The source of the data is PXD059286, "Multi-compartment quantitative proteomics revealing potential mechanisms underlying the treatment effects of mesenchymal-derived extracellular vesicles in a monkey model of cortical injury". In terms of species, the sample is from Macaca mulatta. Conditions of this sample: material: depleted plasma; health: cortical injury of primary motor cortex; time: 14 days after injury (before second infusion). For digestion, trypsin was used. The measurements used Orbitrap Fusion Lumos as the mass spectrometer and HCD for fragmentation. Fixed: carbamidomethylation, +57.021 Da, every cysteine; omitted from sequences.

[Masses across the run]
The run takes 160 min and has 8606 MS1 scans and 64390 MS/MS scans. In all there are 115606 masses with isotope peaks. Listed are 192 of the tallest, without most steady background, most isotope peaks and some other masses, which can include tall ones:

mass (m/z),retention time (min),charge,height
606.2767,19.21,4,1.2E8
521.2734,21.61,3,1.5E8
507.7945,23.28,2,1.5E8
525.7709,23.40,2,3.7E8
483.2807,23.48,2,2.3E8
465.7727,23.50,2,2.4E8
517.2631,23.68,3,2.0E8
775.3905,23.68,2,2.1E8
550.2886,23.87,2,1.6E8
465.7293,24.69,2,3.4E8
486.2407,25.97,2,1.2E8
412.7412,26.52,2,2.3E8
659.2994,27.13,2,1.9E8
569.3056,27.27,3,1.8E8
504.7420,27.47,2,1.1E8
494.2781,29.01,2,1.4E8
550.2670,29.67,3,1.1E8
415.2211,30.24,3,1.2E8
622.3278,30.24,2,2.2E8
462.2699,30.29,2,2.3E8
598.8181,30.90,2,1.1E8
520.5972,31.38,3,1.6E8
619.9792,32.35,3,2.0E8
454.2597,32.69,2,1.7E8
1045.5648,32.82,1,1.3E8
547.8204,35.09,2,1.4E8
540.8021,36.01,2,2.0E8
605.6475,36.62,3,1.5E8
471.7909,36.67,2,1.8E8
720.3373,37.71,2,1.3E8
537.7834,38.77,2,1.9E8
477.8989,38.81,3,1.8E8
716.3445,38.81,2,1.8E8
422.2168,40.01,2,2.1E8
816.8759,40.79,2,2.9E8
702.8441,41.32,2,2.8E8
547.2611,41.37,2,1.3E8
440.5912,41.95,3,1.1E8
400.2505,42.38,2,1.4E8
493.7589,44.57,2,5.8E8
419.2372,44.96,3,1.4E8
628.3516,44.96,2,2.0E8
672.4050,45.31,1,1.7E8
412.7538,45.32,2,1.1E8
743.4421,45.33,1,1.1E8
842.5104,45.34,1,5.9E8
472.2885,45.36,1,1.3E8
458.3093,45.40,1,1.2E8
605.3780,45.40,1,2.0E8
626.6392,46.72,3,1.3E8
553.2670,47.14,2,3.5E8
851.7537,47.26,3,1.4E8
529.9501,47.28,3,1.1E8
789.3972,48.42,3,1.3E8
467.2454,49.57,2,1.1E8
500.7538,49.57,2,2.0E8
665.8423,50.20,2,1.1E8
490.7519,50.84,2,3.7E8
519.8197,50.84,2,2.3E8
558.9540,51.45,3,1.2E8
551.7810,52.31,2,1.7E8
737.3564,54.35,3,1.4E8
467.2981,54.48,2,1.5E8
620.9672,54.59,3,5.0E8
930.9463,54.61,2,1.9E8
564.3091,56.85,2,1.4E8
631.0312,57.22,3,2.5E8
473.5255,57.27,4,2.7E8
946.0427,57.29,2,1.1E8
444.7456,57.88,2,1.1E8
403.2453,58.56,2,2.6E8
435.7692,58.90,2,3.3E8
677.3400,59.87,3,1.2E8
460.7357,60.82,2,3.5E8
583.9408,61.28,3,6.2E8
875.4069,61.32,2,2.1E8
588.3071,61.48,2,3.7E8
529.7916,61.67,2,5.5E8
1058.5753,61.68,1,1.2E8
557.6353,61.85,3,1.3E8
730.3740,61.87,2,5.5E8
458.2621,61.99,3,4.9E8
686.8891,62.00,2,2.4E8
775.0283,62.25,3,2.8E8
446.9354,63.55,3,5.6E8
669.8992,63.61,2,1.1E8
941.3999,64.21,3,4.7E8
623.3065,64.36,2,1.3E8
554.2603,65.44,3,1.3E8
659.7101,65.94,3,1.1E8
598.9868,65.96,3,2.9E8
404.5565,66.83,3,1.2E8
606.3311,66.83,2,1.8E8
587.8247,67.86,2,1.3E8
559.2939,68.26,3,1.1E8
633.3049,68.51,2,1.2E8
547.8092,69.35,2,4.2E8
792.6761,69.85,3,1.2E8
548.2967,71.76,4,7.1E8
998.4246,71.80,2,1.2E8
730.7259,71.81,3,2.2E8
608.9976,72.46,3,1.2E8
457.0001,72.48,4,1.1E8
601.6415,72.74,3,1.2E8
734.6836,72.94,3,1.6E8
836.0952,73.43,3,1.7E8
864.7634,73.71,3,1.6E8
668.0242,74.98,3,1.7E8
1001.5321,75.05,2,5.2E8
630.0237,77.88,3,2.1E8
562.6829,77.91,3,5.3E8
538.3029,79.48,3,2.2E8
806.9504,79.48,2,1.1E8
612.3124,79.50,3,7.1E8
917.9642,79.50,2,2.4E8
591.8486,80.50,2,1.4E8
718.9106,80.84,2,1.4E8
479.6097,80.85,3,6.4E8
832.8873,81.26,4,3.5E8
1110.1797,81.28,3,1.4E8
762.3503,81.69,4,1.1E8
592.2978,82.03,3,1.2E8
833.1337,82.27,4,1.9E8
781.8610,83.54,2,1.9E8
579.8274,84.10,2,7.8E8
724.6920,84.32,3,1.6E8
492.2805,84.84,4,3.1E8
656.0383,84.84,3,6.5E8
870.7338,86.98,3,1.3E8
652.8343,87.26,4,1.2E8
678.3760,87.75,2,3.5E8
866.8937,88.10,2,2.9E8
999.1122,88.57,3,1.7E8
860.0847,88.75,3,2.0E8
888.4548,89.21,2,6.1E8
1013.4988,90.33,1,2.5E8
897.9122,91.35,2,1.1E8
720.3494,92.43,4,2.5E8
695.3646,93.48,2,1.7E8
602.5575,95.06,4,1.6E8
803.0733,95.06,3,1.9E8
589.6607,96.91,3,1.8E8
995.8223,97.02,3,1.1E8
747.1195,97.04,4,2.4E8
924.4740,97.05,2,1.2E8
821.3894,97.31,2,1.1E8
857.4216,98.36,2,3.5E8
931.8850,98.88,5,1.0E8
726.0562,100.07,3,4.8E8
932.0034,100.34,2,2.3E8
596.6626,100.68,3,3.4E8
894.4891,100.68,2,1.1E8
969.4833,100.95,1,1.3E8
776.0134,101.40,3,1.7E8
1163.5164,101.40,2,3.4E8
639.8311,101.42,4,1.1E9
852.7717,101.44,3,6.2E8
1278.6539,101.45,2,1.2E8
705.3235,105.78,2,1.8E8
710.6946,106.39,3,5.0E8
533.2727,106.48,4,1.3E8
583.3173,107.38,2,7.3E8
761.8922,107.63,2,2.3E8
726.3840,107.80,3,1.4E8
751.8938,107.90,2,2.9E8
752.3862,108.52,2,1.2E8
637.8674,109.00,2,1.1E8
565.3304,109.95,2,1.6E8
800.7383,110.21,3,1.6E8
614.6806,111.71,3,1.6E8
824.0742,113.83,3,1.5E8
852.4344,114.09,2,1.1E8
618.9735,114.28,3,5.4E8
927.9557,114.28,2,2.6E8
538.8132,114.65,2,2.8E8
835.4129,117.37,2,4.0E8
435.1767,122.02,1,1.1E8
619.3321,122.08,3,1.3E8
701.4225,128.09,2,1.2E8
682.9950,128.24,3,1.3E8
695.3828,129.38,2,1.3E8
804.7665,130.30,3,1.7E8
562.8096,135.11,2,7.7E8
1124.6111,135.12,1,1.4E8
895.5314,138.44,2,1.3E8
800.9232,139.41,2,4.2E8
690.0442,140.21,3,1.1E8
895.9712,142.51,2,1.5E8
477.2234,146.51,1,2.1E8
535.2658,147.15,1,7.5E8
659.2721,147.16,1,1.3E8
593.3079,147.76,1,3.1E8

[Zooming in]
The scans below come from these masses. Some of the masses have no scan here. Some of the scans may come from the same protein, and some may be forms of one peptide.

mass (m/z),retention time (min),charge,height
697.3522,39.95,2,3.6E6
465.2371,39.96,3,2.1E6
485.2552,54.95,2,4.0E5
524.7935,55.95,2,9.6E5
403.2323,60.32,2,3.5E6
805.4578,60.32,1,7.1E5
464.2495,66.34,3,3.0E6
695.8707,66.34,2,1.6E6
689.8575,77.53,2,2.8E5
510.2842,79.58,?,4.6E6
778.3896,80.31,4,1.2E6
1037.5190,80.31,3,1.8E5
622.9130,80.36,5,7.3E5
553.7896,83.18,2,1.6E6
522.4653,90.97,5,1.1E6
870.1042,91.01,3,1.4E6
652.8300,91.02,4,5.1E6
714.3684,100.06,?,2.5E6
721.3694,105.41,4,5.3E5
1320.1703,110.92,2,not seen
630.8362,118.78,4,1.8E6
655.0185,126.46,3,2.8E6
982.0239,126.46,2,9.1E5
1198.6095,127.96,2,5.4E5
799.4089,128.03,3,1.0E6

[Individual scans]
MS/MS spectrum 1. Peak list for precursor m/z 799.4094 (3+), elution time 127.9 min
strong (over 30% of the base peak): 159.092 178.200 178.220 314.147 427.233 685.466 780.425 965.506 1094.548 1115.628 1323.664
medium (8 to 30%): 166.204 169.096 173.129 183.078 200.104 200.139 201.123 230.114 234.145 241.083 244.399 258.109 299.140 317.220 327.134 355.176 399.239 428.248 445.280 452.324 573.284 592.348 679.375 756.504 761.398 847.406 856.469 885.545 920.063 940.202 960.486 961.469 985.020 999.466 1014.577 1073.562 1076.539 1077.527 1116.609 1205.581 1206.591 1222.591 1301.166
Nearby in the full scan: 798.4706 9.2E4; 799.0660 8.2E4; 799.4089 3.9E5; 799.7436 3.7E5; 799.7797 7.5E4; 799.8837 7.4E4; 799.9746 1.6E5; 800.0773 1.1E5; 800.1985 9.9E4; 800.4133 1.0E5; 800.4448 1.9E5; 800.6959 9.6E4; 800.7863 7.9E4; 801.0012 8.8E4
Fragment matches: y(9) at 965.506, y(10) at 1094.548, y(7) at 780.425, b(3) at 314.147, y(12) at 1323.664, b(4) at 427.233, y(6) at 679.375, internal TQ at 230.114, b(2) at 200.104, y(11) at 1222.591, y(3) at 317.220, b(9) at 1073.562, y(10)-NH3 at 1077.527, y(5) at 592.348, b(8) at 960.486, y(4) at 445.280, y(11)-NH3 13C at 1206.591, b(7) at 847.406, y(10)-H2O at 1076.539, y(11)-NH3 at 1205.581, a(4) at 399.239, internal QE at 258.109, y(4)-NH3 at 428.248, b(2)-NH3 at 183.078
Top candidate: AQNLYQELLTQEGQTSFQGLK (prob. 0.99)

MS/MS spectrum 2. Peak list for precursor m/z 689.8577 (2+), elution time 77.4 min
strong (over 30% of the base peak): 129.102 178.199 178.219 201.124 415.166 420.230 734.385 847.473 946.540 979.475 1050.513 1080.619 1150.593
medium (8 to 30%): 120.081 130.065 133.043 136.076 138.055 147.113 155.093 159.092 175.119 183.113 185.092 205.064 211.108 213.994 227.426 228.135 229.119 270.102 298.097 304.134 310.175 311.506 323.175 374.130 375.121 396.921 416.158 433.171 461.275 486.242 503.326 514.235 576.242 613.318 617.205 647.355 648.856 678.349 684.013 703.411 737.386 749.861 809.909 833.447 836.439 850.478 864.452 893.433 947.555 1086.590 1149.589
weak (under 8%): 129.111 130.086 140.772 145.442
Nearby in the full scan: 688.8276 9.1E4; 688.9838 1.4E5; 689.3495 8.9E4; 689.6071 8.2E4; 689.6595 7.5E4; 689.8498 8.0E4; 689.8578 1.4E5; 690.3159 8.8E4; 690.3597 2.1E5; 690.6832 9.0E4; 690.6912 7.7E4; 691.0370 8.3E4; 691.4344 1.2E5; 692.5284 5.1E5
Fragment matches: y(6) at 734.385, y(7) at 847.473, a(2) at 201.124, b(4)-H2O at 415.166, y(1)-H2O at 129.102, y(8) at 946.540, y(10) at 1150.593, y(3) at 420.230, b(2) at 229.119, b(2)-H2O at 211.108, y(1) at 147.113, b(5)-H2O at 514.235, immonium C(cam) at 133.043, y(5) at 647.355, internal VGM[+15.9949] at 304.134, y(1)-NH3 at 130.086
Top candidate: EVGM[+15.9949]VLSQVCLK (prob. 0.99)

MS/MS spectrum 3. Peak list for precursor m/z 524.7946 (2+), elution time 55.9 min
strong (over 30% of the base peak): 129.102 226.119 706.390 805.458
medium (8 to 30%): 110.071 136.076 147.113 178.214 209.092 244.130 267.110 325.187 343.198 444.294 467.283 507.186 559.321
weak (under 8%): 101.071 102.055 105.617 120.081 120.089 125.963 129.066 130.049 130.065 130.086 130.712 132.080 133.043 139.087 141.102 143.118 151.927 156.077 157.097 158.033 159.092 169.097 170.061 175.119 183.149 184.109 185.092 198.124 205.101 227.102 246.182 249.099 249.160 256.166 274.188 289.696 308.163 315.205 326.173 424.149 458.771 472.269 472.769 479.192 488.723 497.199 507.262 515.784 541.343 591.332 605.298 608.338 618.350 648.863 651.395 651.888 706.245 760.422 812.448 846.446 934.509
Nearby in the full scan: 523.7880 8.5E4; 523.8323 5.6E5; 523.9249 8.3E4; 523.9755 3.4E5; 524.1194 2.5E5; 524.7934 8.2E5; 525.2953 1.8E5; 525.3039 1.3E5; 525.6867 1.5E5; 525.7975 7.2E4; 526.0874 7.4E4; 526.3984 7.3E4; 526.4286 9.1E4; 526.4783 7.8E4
Fragment matches: y(6) at 706.390, y(7) at 805.458, b(2)-H2O at 226.119, b(2) at 244.130, y(4) at 444.294, b(3) at 343.198, y(5) at 559.321, b(3)-H2O at 325.187, y(8)(2+) at 467.283, y(1) at 175.119, immonium F at 120.081, prec-H2O(2+) at 515.784, a(3) at 315.205, b(3)-NH3 at 326.173, b(5) at 605.298, y(2) at 274.188, y(8)-NH3(2+) at 458.771, b(2)-NH3 at 227.102
Top candidate: DKVFDGLVR (prob. 0.99)

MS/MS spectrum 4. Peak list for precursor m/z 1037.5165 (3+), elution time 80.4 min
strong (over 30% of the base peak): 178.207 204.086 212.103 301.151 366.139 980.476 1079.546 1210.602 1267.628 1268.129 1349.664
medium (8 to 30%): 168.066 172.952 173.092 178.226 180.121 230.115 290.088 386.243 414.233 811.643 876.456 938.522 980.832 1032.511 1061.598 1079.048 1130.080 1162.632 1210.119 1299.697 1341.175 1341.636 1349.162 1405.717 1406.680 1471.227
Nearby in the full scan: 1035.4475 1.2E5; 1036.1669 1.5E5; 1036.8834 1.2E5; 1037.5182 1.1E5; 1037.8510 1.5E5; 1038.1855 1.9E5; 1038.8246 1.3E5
Fragment matches: y(21)(2+) 13C at 1268.129, y(22)(2+) 13C at 1349.664, b(4) at 301.151, b(3)-H2O at 212.103, y(18)(2+) 13C at 1079.546, y(21)(2+) at 1267.628, y(10) at 1061.598, y(18)(2+) at 1079.048, y(20)(2+) at 1210.119, y(11) at 1162.632, y(22)(2+) at 1349.162, b(3) at 230.115, y(12) at 1299.697, b(12)-H2O at 1341.636, y(23)(2+) at 1405.717, b(5) at 414.233, b(2) at 173.092, y(15)(2+) at 876.456, a(5) at 386.243
Top candidate: ATGALYDYVNKYHWEHTGLTLREASSK (prob. 0.90)

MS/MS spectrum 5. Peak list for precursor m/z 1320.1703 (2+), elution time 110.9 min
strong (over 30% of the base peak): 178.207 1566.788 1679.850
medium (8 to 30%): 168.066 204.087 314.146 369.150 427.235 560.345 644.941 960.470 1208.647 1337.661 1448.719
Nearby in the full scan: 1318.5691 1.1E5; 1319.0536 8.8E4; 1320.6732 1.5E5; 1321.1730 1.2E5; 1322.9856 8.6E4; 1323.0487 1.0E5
Against scan 1, the neutral mass is about 243.12 Da heavier. Shared peaks include that scan's b(3), b(4) and b(8). Moved by the same mass: that scan's y(3) to 560.345 (y(5) here), y(9) to 1208.647 (y(11) here), y(10) to 1337.661 (y(12) here), y(12) to 1566.788 (y(14) here).
Fragment matches: y(14) at 1566.788, y(15) at 1679.850, y(11) at 1208.647, b(3) at 314.146, y(5) at 560.345, y(12) at 1337.661, b(8) at 960.470, y(13)-NH3 at 1448.719, b(4) at 427.235
Top candidate: AQNLYQELLTQEGQTSFQGLKDK (prob. 0.90)

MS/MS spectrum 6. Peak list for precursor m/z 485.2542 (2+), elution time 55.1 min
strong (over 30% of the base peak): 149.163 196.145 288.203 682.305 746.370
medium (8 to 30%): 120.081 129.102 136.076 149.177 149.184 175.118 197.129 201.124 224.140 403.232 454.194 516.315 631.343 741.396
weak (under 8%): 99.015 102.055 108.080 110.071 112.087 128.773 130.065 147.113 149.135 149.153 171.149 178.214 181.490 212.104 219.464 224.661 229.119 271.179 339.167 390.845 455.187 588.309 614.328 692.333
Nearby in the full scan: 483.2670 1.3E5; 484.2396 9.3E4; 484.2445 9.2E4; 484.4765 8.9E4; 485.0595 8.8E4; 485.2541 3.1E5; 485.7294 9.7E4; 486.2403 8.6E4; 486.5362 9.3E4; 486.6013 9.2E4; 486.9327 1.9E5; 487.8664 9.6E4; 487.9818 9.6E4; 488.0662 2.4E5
Fragment matches: -
Top candidate: unidentified

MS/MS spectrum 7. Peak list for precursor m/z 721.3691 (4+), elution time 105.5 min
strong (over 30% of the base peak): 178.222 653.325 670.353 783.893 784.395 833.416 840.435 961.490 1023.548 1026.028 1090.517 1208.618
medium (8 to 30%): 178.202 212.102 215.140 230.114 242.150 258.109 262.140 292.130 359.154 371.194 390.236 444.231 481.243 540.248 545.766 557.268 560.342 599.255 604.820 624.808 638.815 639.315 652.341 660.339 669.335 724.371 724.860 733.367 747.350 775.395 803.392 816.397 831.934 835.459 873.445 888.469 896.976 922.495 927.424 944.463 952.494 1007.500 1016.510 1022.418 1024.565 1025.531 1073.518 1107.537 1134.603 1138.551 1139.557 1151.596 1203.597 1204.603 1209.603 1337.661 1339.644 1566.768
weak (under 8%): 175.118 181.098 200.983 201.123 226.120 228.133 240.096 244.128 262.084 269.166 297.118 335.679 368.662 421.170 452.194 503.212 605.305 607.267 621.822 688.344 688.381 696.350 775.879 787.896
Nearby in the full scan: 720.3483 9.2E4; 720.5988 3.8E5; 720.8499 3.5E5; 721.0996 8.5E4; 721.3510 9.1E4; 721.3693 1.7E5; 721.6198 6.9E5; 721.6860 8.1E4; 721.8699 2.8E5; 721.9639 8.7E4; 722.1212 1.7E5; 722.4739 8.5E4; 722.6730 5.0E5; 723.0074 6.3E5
Relative to scan 5, this peptide measures about 243.12 Da heavier. Recurring here: scan 5's y(5), y(12) and y(14). Shifted by that mass: that scan's b(3) to 557.268 (b(5) here), b(4) to 670.353 (b(6) here), b(8) to 1203.597 (b(10) here).
Fragment matches: y(14)(2+) 13C at 784.395, y(14)(2+) at 783.893, y(15)(2+) at 840.435, b(9) at 1090.517, b(6) at 670.353, b(8) at 961.490, y(11) at 1208.618, b(7) at 833.416, y(9) at 1023.548, y(18)(2+) 13C at 1026.028, b(6)-NH3 at 653.325, y(16)(2+) at 896.976, y(13)-NH3(2+) at 724.860, y(13)(2+) at 733.367, y(12)(2+) at 669.335, y(5) at 560.342, internal TQ at 230.114, y(12) at 1337.661, b(10) 13C at 1204.603, b(5) at 557.268, b(9)(2+) at 545.766, y(8) at 922.495, y(18)-H2O(2+) at 1016.510, y(11)(2+) at 604.820, internal QE at 258.109, internal YQ at 292.130, y(18)(2+) at 1025.531, b(10) at 1203.597, y(15)-NH3(2+) at 831.934, y(2) at 262.140, b(5)-NH3 at 540.248, y(3) at 390.236, internal LT at 215.140, y(16)-NH3(2+) at 888.469, y(17)-H2O(2+) at 952.494, y(12)-H2O(2+) at 660.339, y(14) at 1566.768, b(7)-NH3 at 816.397, b(8)(2+) at 481.243, b(8)-NH3 at 944.463, y(13)-H2O(2+) at 724.371, y(7) at 835.459, internal QEL at 371.194, y(10) at 1151.596, internal TQE at 359.154, b(6)-H2O at 652.341, internal TQ-H2O at 212.102, internal YQE at 421.170, b(2) at 244.128, b(6)(2+) at 335.679, b(2)-H2O at 226.120, internal NL at 228.133, internal QE-H2O at 240.096
Top candidate: DKAQNLYQELLTQEGQTSFQGLKDK (prob. 0.98)

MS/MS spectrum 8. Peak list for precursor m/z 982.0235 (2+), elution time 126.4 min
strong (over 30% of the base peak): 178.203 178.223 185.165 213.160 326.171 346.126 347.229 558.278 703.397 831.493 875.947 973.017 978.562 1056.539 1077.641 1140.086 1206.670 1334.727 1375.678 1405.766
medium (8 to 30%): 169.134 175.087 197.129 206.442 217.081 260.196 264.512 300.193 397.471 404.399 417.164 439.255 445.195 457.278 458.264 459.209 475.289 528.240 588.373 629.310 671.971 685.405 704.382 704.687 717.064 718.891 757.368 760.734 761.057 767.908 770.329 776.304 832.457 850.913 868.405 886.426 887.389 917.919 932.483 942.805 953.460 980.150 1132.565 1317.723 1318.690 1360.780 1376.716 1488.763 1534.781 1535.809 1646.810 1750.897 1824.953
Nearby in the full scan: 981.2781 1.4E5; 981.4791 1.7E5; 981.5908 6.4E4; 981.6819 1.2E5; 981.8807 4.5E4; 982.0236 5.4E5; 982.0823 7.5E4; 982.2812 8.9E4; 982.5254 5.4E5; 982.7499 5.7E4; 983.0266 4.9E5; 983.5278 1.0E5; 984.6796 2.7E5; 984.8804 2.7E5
Fragment matches: y(8) at 978.562, y(12) at 1405.766, y(10) at 1206.670, y(15)(2+) at 875.947, y(6) at 703.397, y(9) at 1077.641, a(2) at 185.165, y(7) at 831.493, b(2) at 213.160, y(3) at 347.229, b(12) at 1375.678, y(11) at 1334.727, internal SEE at 346.126, prec-H2O(2+) at 973.017, b(5) at 558.278, y(5) at 588.373, b(10) at 1132.565, b(8) at 886.426, y(15) at 1750.897, y(13)(2+) at 767.908, y(4) at 475.289, y(2) at 260.196, b(8)-H2O at 868.405, y(11)-NH3 at 1317.723, b(13) at 1488.763, y(16)(2+) at 932.483, y(4)-H2O at 457.278, y(14)-NH3 at 1646.810, b(7) at 757.368, b(3) at 300.193, internal SE at 217.081, b(6) at 629.310, internal SEEA at 417.164, internal LSEE at 459.209, y(4)-NH3 at 458.264
Top candidate: VLSEEAQEVFKDIQSLK (prob. 0.99)

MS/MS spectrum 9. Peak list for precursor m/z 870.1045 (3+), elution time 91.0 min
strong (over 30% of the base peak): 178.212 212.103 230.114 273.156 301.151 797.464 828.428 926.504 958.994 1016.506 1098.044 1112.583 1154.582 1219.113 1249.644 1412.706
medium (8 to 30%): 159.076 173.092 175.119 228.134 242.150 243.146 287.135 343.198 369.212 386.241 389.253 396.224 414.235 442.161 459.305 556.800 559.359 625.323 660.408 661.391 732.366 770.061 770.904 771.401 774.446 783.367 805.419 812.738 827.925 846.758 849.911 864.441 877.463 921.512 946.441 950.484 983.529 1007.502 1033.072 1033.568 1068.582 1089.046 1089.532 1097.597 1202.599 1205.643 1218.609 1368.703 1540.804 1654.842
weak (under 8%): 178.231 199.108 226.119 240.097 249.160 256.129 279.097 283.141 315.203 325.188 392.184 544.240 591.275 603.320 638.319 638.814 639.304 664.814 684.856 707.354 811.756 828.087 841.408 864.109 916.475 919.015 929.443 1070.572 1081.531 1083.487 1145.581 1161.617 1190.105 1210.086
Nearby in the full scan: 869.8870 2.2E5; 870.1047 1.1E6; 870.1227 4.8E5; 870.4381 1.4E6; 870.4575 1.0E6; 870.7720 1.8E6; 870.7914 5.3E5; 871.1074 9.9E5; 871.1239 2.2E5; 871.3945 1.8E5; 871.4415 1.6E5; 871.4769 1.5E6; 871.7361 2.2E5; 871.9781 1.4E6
Relative to scan 4, this peptide measures about 502.24 Da lighter. The peaks in common include scan 4's b(2), b(3), b(4) and b(5). Shifted by that mass, divided by the ion's charge: scan 4's y(10) to 559.359 (y(5) here), y(11) to 660.408 (y(6) here), y(12) to 797.464 (y(7) here), y(15)(2+) to 625.323 (y(10)(2+) here), y(18)(2+) to 827.925 (y(13)(2+) here).
Fragment matches: y(17)(2+) at 1098.044, b(3)-H2O at 212.103, y(16)(2+) at 1016.506, y(10) at 1249.644, y(9) at 1112.583, b(4) at 301.151, y(7) at 797.464, y(15)(2+) at 958.994, y(20)(2+) 13C at 1219.113, y(18)(2+) at 1154.582, y(8) at 926.504, y(11) at 1412.706, a(4) at 273.156, b(3) at 230.114, y(13)(2+) 13C at 828.428, y(20)(2+) at 1218.609, y(13)(2+) at 827.925, y(6) at 660.408, y(14)(2+) at 877.463, b(5) at 414.235, y(17)-NH3(2+) at 1089.532, a(5) at 386.241, y(1) at 175.119, y(5) at 559.359, y(12)(2+) 13C at 771.401, prec-H2O(3+) 13C at 864.441, b(5)-H2O at 396.224, y(10)(2+) at 625.323, y(12)(2+) at 770.904, y(16)-H2O(2+) at 1007.502, b(2) at 173.092, y(13) at 1654.842, internal YDY at 442.161, internal GAL at 242.150, internal NK at 243.146, y(9)(2+) at 556.800, y(15)-NH3(2+) at 950.484, y(20)(3+) at 812.738, y(3) at 389.253, internal TG at 159.076, internal TGAL at 343.198, y(12) at 1540.804, y(18)-H2O(2+) at 1145.581, b(4)-H2O at 283.141, y(19)(2+) at 1190.105, internal YD at 279.097, prec-H2O(3+) at 864.109, internal LYD at 392.184, y(20)-NH3(2+) at 1210.086
Top candidate: ATGALYDYVNKYHWEHTGLTLR (prob. 0.99)

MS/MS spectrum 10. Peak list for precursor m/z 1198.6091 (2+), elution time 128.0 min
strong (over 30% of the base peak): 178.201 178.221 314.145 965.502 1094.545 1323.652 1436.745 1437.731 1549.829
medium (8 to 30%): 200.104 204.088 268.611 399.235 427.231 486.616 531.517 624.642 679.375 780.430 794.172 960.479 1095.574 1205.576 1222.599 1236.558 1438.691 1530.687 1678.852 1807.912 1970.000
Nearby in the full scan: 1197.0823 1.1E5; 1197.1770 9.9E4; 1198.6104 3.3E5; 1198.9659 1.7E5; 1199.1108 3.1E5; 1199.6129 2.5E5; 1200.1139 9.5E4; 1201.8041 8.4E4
The same neutral mass as scan 1, at another charge and at about the same time. The peaks in common include scan 1's b(4), b(8), y(6), y(7), y(9), y(10), y(11) and y(12).
Fragment matches: y(12) at 1323.652, y(13) at 1436.745, y(10) at 1094.545, y(9) at 965.502, y(14) at 1549.829, b(3) at 314.145, y(15) at 1678.852, y(11) at 1222.599, y(6) at 679.375, b(8) at 960.479, y(17) at 1970.000, y(7) at 780.430, b(2) at 200.104, b(4) at 427.231, y(11)-NH3 at 1205.576, a(4) at 399.235
Top candidate: AQNLYQELLTQEGQTSFQGLK (prob. 0.99)

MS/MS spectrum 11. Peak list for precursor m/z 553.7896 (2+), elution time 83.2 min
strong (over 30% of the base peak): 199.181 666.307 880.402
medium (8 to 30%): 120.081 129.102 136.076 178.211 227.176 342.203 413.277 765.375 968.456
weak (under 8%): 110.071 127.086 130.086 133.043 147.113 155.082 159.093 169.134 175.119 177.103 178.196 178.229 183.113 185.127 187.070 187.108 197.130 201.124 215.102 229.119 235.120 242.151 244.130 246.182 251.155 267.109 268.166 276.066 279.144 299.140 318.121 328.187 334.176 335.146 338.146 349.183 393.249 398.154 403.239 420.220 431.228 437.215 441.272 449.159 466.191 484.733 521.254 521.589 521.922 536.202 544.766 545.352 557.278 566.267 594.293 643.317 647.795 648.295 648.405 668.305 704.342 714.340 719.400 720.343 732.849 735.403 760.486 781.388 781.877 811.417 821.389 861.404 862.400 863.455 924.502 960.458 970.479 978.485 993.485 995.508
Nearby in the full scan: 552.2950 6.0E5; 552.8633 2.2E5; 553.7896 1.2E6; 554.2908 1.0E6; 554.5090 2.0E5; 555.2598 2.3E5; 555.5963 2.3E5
Fragment matches: y(7) at 880.402, a(2) at 199.181, y(5) at 666.307, b(3) at 342.203, y(6) at 765.375, b(2) at 227.176, a(4) at 413.277, y(8) at 993.485, y(3) at 466.191, b(4) at 441.272, internal IDV at 328.187, y(1) at 175.119, y(5)-H2O at 648.295, internal DV-CO at 187.108, immonium C(cam) at 133.043, y(7)-H2O at 862.400, y(2) at 335.146, internal DV at 215.102, y(2)-NH3 at 318.121, internal ID at 229.119, internal IS at 201.124, y(3)-NH3 at 449.159, internal IS-H2O at 183.113
Top candidate: LIDVISMCR (prob. 0.99)
Likely also present: VPGLYYFTYHASSR (3+, m/z 554.28): b(2) at 197.130, y(3) at 349.183, y(4) at 420.220, y(5) at 557.278, y(6) at 720.343, y(7) at 821.389, y(8) at 968.456

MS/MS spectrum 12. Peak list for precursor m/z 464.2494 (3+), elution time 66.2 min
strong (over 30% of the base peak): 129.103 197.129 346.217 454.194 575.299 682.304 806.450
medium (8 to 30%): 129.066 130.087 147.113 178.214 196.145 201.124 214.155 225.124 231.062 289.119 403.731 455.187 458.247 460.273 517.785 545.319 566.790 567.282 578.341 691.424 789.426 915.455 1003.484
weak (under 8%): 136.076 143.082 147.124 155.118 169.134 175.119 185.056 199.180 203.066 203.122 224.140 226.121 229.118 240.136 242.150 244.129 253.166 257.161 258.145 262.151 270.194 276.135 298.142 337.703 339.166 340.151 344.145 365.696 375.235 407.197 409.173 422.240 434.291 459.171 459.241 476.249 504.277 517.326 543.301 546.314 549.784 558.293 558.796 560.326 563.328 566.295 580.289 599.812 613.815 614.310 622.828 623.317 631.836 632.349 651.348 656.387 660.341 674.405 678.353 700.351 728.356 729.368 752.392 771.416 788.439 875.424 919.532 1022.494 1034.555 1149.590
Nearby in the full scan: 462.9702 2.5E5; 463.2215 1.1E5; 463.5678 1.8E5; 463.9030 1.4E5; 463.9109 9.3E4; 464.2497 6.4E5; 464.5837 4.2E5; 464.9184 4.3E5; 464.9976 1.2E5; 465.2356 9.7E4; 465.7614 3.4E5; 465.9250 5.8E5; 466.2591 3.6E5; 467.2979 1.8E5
Fragment matches: y(5)(2+) at 346.217, y(9)(2+) at 575.299, y(6) at 806.450, y(1)-H2O at 129.103, b(6)-H2O at 682.304, b(4)-H2O at 454.194, y(7)(2+) at 460.273, prec-H2O(3+) at 458.247, y(8)(2+) at 517.785, y(5) at 691.424, a(2) at 214.155, y(1) at 147.113, internal ID-CO at 201.124, internal DD at 231.062, y(1)-NH3 at 130.087, y(6)(2+) at 403.731, b(2)-NH3 at 225.124, y(6)-NH3 at 789.426, internal LRFQ at 545.319, y(4) at 578.341, y(9)-NH3(2+) at 566.790, b(5)-H2O at 567.282, y(9)-H2O(2+) at 566.295, b(2)-H2O at 224.140, b(10)-NH3(2+) at 614.310, y(7) at 919.532, b(10)-H2O(2+) at 613.815, internal IDD at 344.145, b(8)-H2O(2+) at 476.249, internal ID at 229.118, y(3) at 422.240, b(3)-H2O at 339.166, b(3)-NH3 at 340.151, y(5)-NH3(2+) at 337.703, internal DDID at 459.171, internal DD-CO at 203.066, y(5)-NH3 at 674.405, y(10)(2+) at 631.836, b(9)(2+) at 558.796, y(2)-NH3 at 258.145, y(6)-H2O at 788.439, b(9)-H2O(2+) at 549.784, y(2)-H2O at 257.161, internal LR at 270.194, y(9) at 1149.590, y(8) at 1034.555, b(2) at 242.150, internal FQ at 276.135
Top candidate: QIDDIDLRFQK (prob. 0.99)

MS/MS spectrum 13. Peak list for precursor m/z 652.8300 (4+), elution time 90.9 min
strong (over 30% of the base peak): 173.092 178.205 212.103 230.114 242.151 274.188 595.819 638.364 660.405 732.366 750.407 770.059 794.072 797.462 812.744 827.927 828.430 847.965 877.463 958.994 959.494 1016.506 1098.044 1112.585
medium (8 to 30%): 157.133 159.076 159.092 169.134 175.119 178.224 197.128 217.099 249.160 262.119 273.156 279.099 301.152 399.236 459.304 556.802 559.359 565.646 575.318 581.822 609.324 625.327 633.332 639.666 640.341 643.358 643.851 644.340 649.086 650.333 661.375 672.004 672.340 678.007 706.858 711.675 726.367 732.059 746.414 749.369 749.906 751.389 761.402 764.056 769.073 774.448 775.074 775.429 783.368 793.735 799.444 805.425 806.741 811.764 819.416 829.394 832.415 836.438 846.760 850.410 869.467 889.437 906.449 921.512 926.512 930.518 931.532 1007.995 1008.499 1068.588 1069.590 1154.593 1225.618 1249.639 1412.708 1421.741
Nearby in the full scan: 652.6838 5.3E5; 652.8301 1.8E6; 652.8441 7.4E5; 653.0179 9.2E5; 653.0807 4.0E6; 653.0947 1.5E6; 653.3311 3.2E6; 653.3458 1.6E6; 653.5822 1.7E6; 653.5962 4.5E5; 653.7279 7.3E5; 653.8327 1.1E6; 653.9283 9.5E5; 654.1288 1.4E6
The same neutral mass as scan 9, at another charge and at about the same time. Shared peaks include that scan's y(11), y(13)(2+), y(14)(2+), y(15)(2+), y(16)(2+), y(17)(2+), y(18)(2+) and y(20)(3+).
Fragment matches: y(20)(3+) at 812.744, y(17)(3+) at 732.366, y(16)(2+) at 1016.506, y(17)(2+) at 1098.044, y(18)(3+) at 770.059, y(13)(2+) 13C at 828.430, y(15)(2+) 13C at 959.494, b(3)-H2O at 212.103, b(2) at 173.092, y(13)(2+) at 827.927, y(15)(2+) at 958.994, y(19)(3+) 13C at 794.072, y(9) at 1112.585, y(7) at 797.462, b(3) at 230.114, y(14)(2+) at 877.463, internal GAL at 242.151, y(6) at 660.405, y(10)(2+) at 625.327, internal TG at 159.076, y(5) at 559.359, y(8) at 926.512, y(16)(3+) at 678.007, y(10) at 1249.639, y(16)-NH3(2+) 13C at 1008.499, y(7)(2+) at 399.236, y(9)(2+) at 556.802, y(15)(3+) at 639.666, y(11)(2+) at 706.858, internal YD at 279.099, a(4) at 273.156, immonium W at 159.092, y(11) at 1412.708, b(4) at 301.152, y(16)-NH3(2+) at 1007.995, y(19)(3+) at 793.735, y(1) at 175.119, y(18)(2+) at 1154.593, y(13)-NH3(2+) at 819.416
Top candidate: ATGALYDYVNKYHWEHTGLTLR (prob. 0.99)

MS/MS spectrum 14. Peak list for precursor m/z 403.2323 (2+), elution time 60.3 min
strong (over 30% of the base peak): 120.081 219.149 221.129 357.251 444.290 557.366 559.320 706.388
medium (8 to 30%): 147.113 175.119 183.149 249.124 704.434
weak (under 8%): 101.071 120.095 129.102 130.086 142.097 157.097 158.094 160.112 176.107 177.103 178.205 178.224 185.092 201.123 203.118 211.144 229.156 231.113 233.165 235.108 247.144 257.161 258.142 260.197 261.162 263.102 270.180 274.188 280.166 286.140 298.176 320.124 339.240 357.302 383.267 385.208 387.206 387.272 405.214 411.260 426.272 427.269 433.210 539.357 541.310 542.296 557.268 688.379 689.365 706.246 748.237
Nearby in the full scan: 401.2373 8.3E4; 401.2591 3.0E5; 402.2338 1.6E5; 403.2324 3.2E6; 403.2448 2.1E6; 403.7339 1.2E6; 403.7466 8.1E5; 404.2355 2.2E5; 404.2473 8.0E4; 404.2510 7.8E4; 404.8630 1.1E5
Against scan 3, the neutral mass is about 243.12 Da lighter. The peaks in common include that scan's y(1), y(2), y(4), y(5) and y(6).
Fragment matches: y(5) at 559.320, y(4) at 444.290, immonium F at 120.081, y(6) at 706.388, a(2) at 219.149, y(1) at 175.119, internal DGL at 286.140, y(2)-NH3 at 257.161, y(5)(2+) at 280.166, b(2) at 247.144, y(5)-NH3 at 542.296, internal FD at 263.102, y(2) at 274.188, internal FDG at 320.124, y(5)-H2O at 541.310, y(6)-NH3 at 689.365, y(1)-NH3 at 158.094, internal DGLV at 385.208, internal FD-CO at 235.108, y(6)-H2O at 688.379, y(3) at 387.272, y(4)-NH3 at 427.269, internal FDGL at 433.210, internal GLV at 270.180
Top candidate: VFDGLVR (prob. 0.99)

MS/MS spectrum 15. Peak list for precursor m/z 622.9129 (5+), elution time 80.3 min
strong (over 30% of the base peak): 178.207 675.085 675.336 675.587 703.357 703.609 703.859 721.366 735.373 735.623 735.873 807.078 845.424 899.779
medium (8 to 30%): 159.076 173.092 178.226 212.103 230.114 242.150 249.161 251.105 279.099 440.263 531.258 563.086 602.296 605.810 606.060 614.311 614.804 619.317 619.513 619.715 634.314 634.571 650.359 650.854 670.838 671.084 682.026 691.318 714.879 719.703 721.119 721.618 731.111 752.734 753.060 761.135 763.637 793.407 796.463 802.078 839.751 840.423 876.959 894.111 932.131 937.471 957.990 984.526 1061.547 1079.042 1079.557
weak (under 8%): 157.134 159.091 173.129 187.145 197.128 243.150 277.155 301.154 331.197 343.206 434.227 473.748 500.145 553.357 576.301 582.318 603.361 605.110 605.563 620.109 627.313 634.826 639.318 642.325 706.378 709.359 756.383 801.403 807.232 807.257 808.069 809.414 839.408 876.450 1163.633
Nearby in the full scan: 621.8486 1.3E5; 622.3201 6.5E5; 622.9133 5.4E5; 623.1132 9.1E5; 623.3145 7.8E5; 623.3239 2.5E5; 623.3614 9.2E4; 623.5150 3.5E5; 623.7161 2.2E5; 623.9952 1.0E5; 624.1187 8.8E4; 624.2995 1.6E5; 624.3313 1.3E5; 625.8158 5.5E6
Same neutral mass as scan 4, in a different charge state and at about the same time. Shared peaks include scan 4's b(2), b(3), b(4), y(15)(2+) and y(18)(2+).
Fragment matches: y(22)(3+) at 899.779, y(21)(3+) at 845.424, y(20)(3+) at 807.078, b(3)-H2O at 212.103, b(2) at 173.092, y(18)(3+) at 719.703, internal GAL at 242.150, b(3) at 230.114, y(23)(3+) at 937.471, y(12)(2+) at 650.359, prec-H2O(5+) at 619.317, y(16)(2+) at 957.990, y(18)(2+) at 1079.042, prec-NH3(5+) 13C at 619.715, y(19)(3+) at 752.734, prec-NH3(5+) at 619.513, y(13)(2+) at 714.879, y(15)(2+) 13C at 876.959, immonium W at 159.091, y(15)(2+) at 876.450, y(13)-NH3(2+) at 706.378, b(4) at 301.154
Top candidate: ATGALYDYVNKYHWEHTGLTLREASSK (prob. 0.90)

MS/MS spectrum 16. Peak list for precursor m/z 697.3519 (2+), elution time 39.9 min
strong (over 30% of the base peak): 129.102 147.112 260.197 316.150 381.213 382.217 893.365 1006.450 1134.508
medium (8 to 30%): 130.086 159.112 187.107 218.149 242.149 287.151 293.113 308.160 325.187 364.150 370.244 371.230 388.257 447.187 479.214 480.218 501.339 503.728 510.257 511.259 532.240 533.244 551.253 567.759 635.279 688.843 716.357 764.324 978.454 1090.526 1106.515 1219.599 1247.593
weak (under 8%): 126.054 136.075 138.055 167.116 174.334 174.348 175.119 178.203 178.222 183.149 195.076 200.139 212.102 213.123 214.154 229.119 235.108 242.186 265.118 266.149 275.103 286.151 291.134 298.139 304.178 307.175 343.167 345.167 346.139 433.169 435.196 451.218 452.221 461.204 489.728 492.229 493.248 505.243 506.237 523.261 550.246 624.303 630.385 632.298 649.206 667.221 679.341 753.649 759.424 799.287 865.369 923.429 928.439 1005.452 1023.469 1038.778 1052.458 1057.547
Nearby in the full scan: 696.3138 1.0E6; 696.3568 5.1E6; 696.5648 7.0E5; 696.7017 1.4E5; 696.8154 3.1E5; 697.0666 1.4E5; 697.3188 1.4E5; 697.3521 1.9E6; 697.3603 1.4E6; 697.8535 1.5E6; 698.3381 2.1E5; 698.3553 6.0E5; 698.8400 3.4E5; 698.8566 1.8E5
Fragment matches: b(7) at 893.365, b(9) at 1134.508, b(8) at 1006.450, y(1) at 147.112, y(1)-H2O at 129.102, y(2) at 260.197, b(10) at 1247.593, a(10) at 1219.599, b(5) at 635.279, y(1)-NH3 at 130.086, a(9) at 1106.515, a(8) at 978.454, y(3)-NH3 at 371.230, b(6) at 764.324, prec-NH3(2+) at 688.843, b(7)(2+) at 447.187, b(8)(2+) at 503.728, internal IQ at 242.149, y(9) at 1090.526, y(4) at 501.339, b(9)(2+) at 567.759, y(3) at 388.257, b(2)-NH3 at 287.151, y(3)-H2O at 370.244, y(6) at 759.424, a(7) at 865.369, y(2)-H2O at 242.186, y(5) at 630.385, b(2) at 304.178, b(10)(2+) at 624.303, internal RE at 286.151, internal IQ-CO at 214.154
Top candidate: FRESDEEIQIK (prob. 0.99)

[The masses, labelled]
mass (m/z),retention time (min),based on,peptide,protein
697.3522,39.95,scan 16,FRESDEEIQIK,APOB
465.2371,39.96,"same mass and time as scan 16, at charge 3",FRESDEEIQIK,APOB
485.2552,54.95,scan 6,no label,-
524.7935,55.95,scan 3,DKVFDGLVR,APOB
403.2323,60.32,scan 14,VFDGLVR,APOB
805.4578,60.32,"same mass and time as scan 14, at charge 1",VFDGLVR,APOB
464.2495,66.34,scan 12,QIDDIDLRFQK,APOB
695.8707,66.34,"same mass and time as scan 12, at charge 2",QIDDIDLRFQK,APOB
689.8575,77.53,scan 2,EVGM[+15.9949]VLSQVCLK,APOB
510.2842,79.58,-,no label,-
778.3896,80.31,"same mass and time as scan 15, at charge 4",ATGALYDYVNKYHWEHTGLTLREASSK,APOB
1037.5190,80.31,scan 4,ATGALYDYVNKYHWEHTGLTLREASSK,APOB
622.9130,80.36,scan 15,ATGALYDYVNKYHWEHTGLTLREASSK,APOB
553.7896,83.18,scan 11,LIDVISMCR,APOB
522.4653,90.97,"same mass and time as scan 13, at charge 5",ATGALYDYVNKYHWEHTGLTLR,APOB
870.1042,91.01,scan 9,ATGALYDYVNKYHWEHTGLTLR,APOB
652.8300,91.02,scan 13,ATGALYDYVNKYHWEHTGLTLR,APOB
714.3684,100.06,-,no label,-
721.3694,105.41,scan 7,DKAQNLYQELLTQEGQTSFQGLKDK,APOB
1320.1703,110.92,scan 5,AQNLYQELLTQEGQTSFQGLKDK,APOB
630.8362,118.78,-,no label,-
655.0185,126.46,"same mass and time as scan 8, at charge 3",VLSEEAQEVFKDIQSLK,APOB
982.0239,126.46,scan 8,VLSEEAQEVFKDIQSLK,APOB
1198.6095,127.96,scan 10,AQNLYQELLTQEGQTSFQGLK,APOB
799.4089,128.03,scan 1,AQNLYQELLTQEGQTSFQGLK,APOB

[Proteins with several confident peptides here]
- Scans 1, 2, 3, 4, 5, 7, 8, 9, 10, 11, 12, 13, 14, 15 and 16: 12 peptides of Apolipoprotein B-100 (APOB, F7CEU1). These scans cover residues 4037-4047, 4069-4095, 4114-4124, 4138-4169, 4215-4226, 4254-4262 and 4267-4283 of its 4555 residues.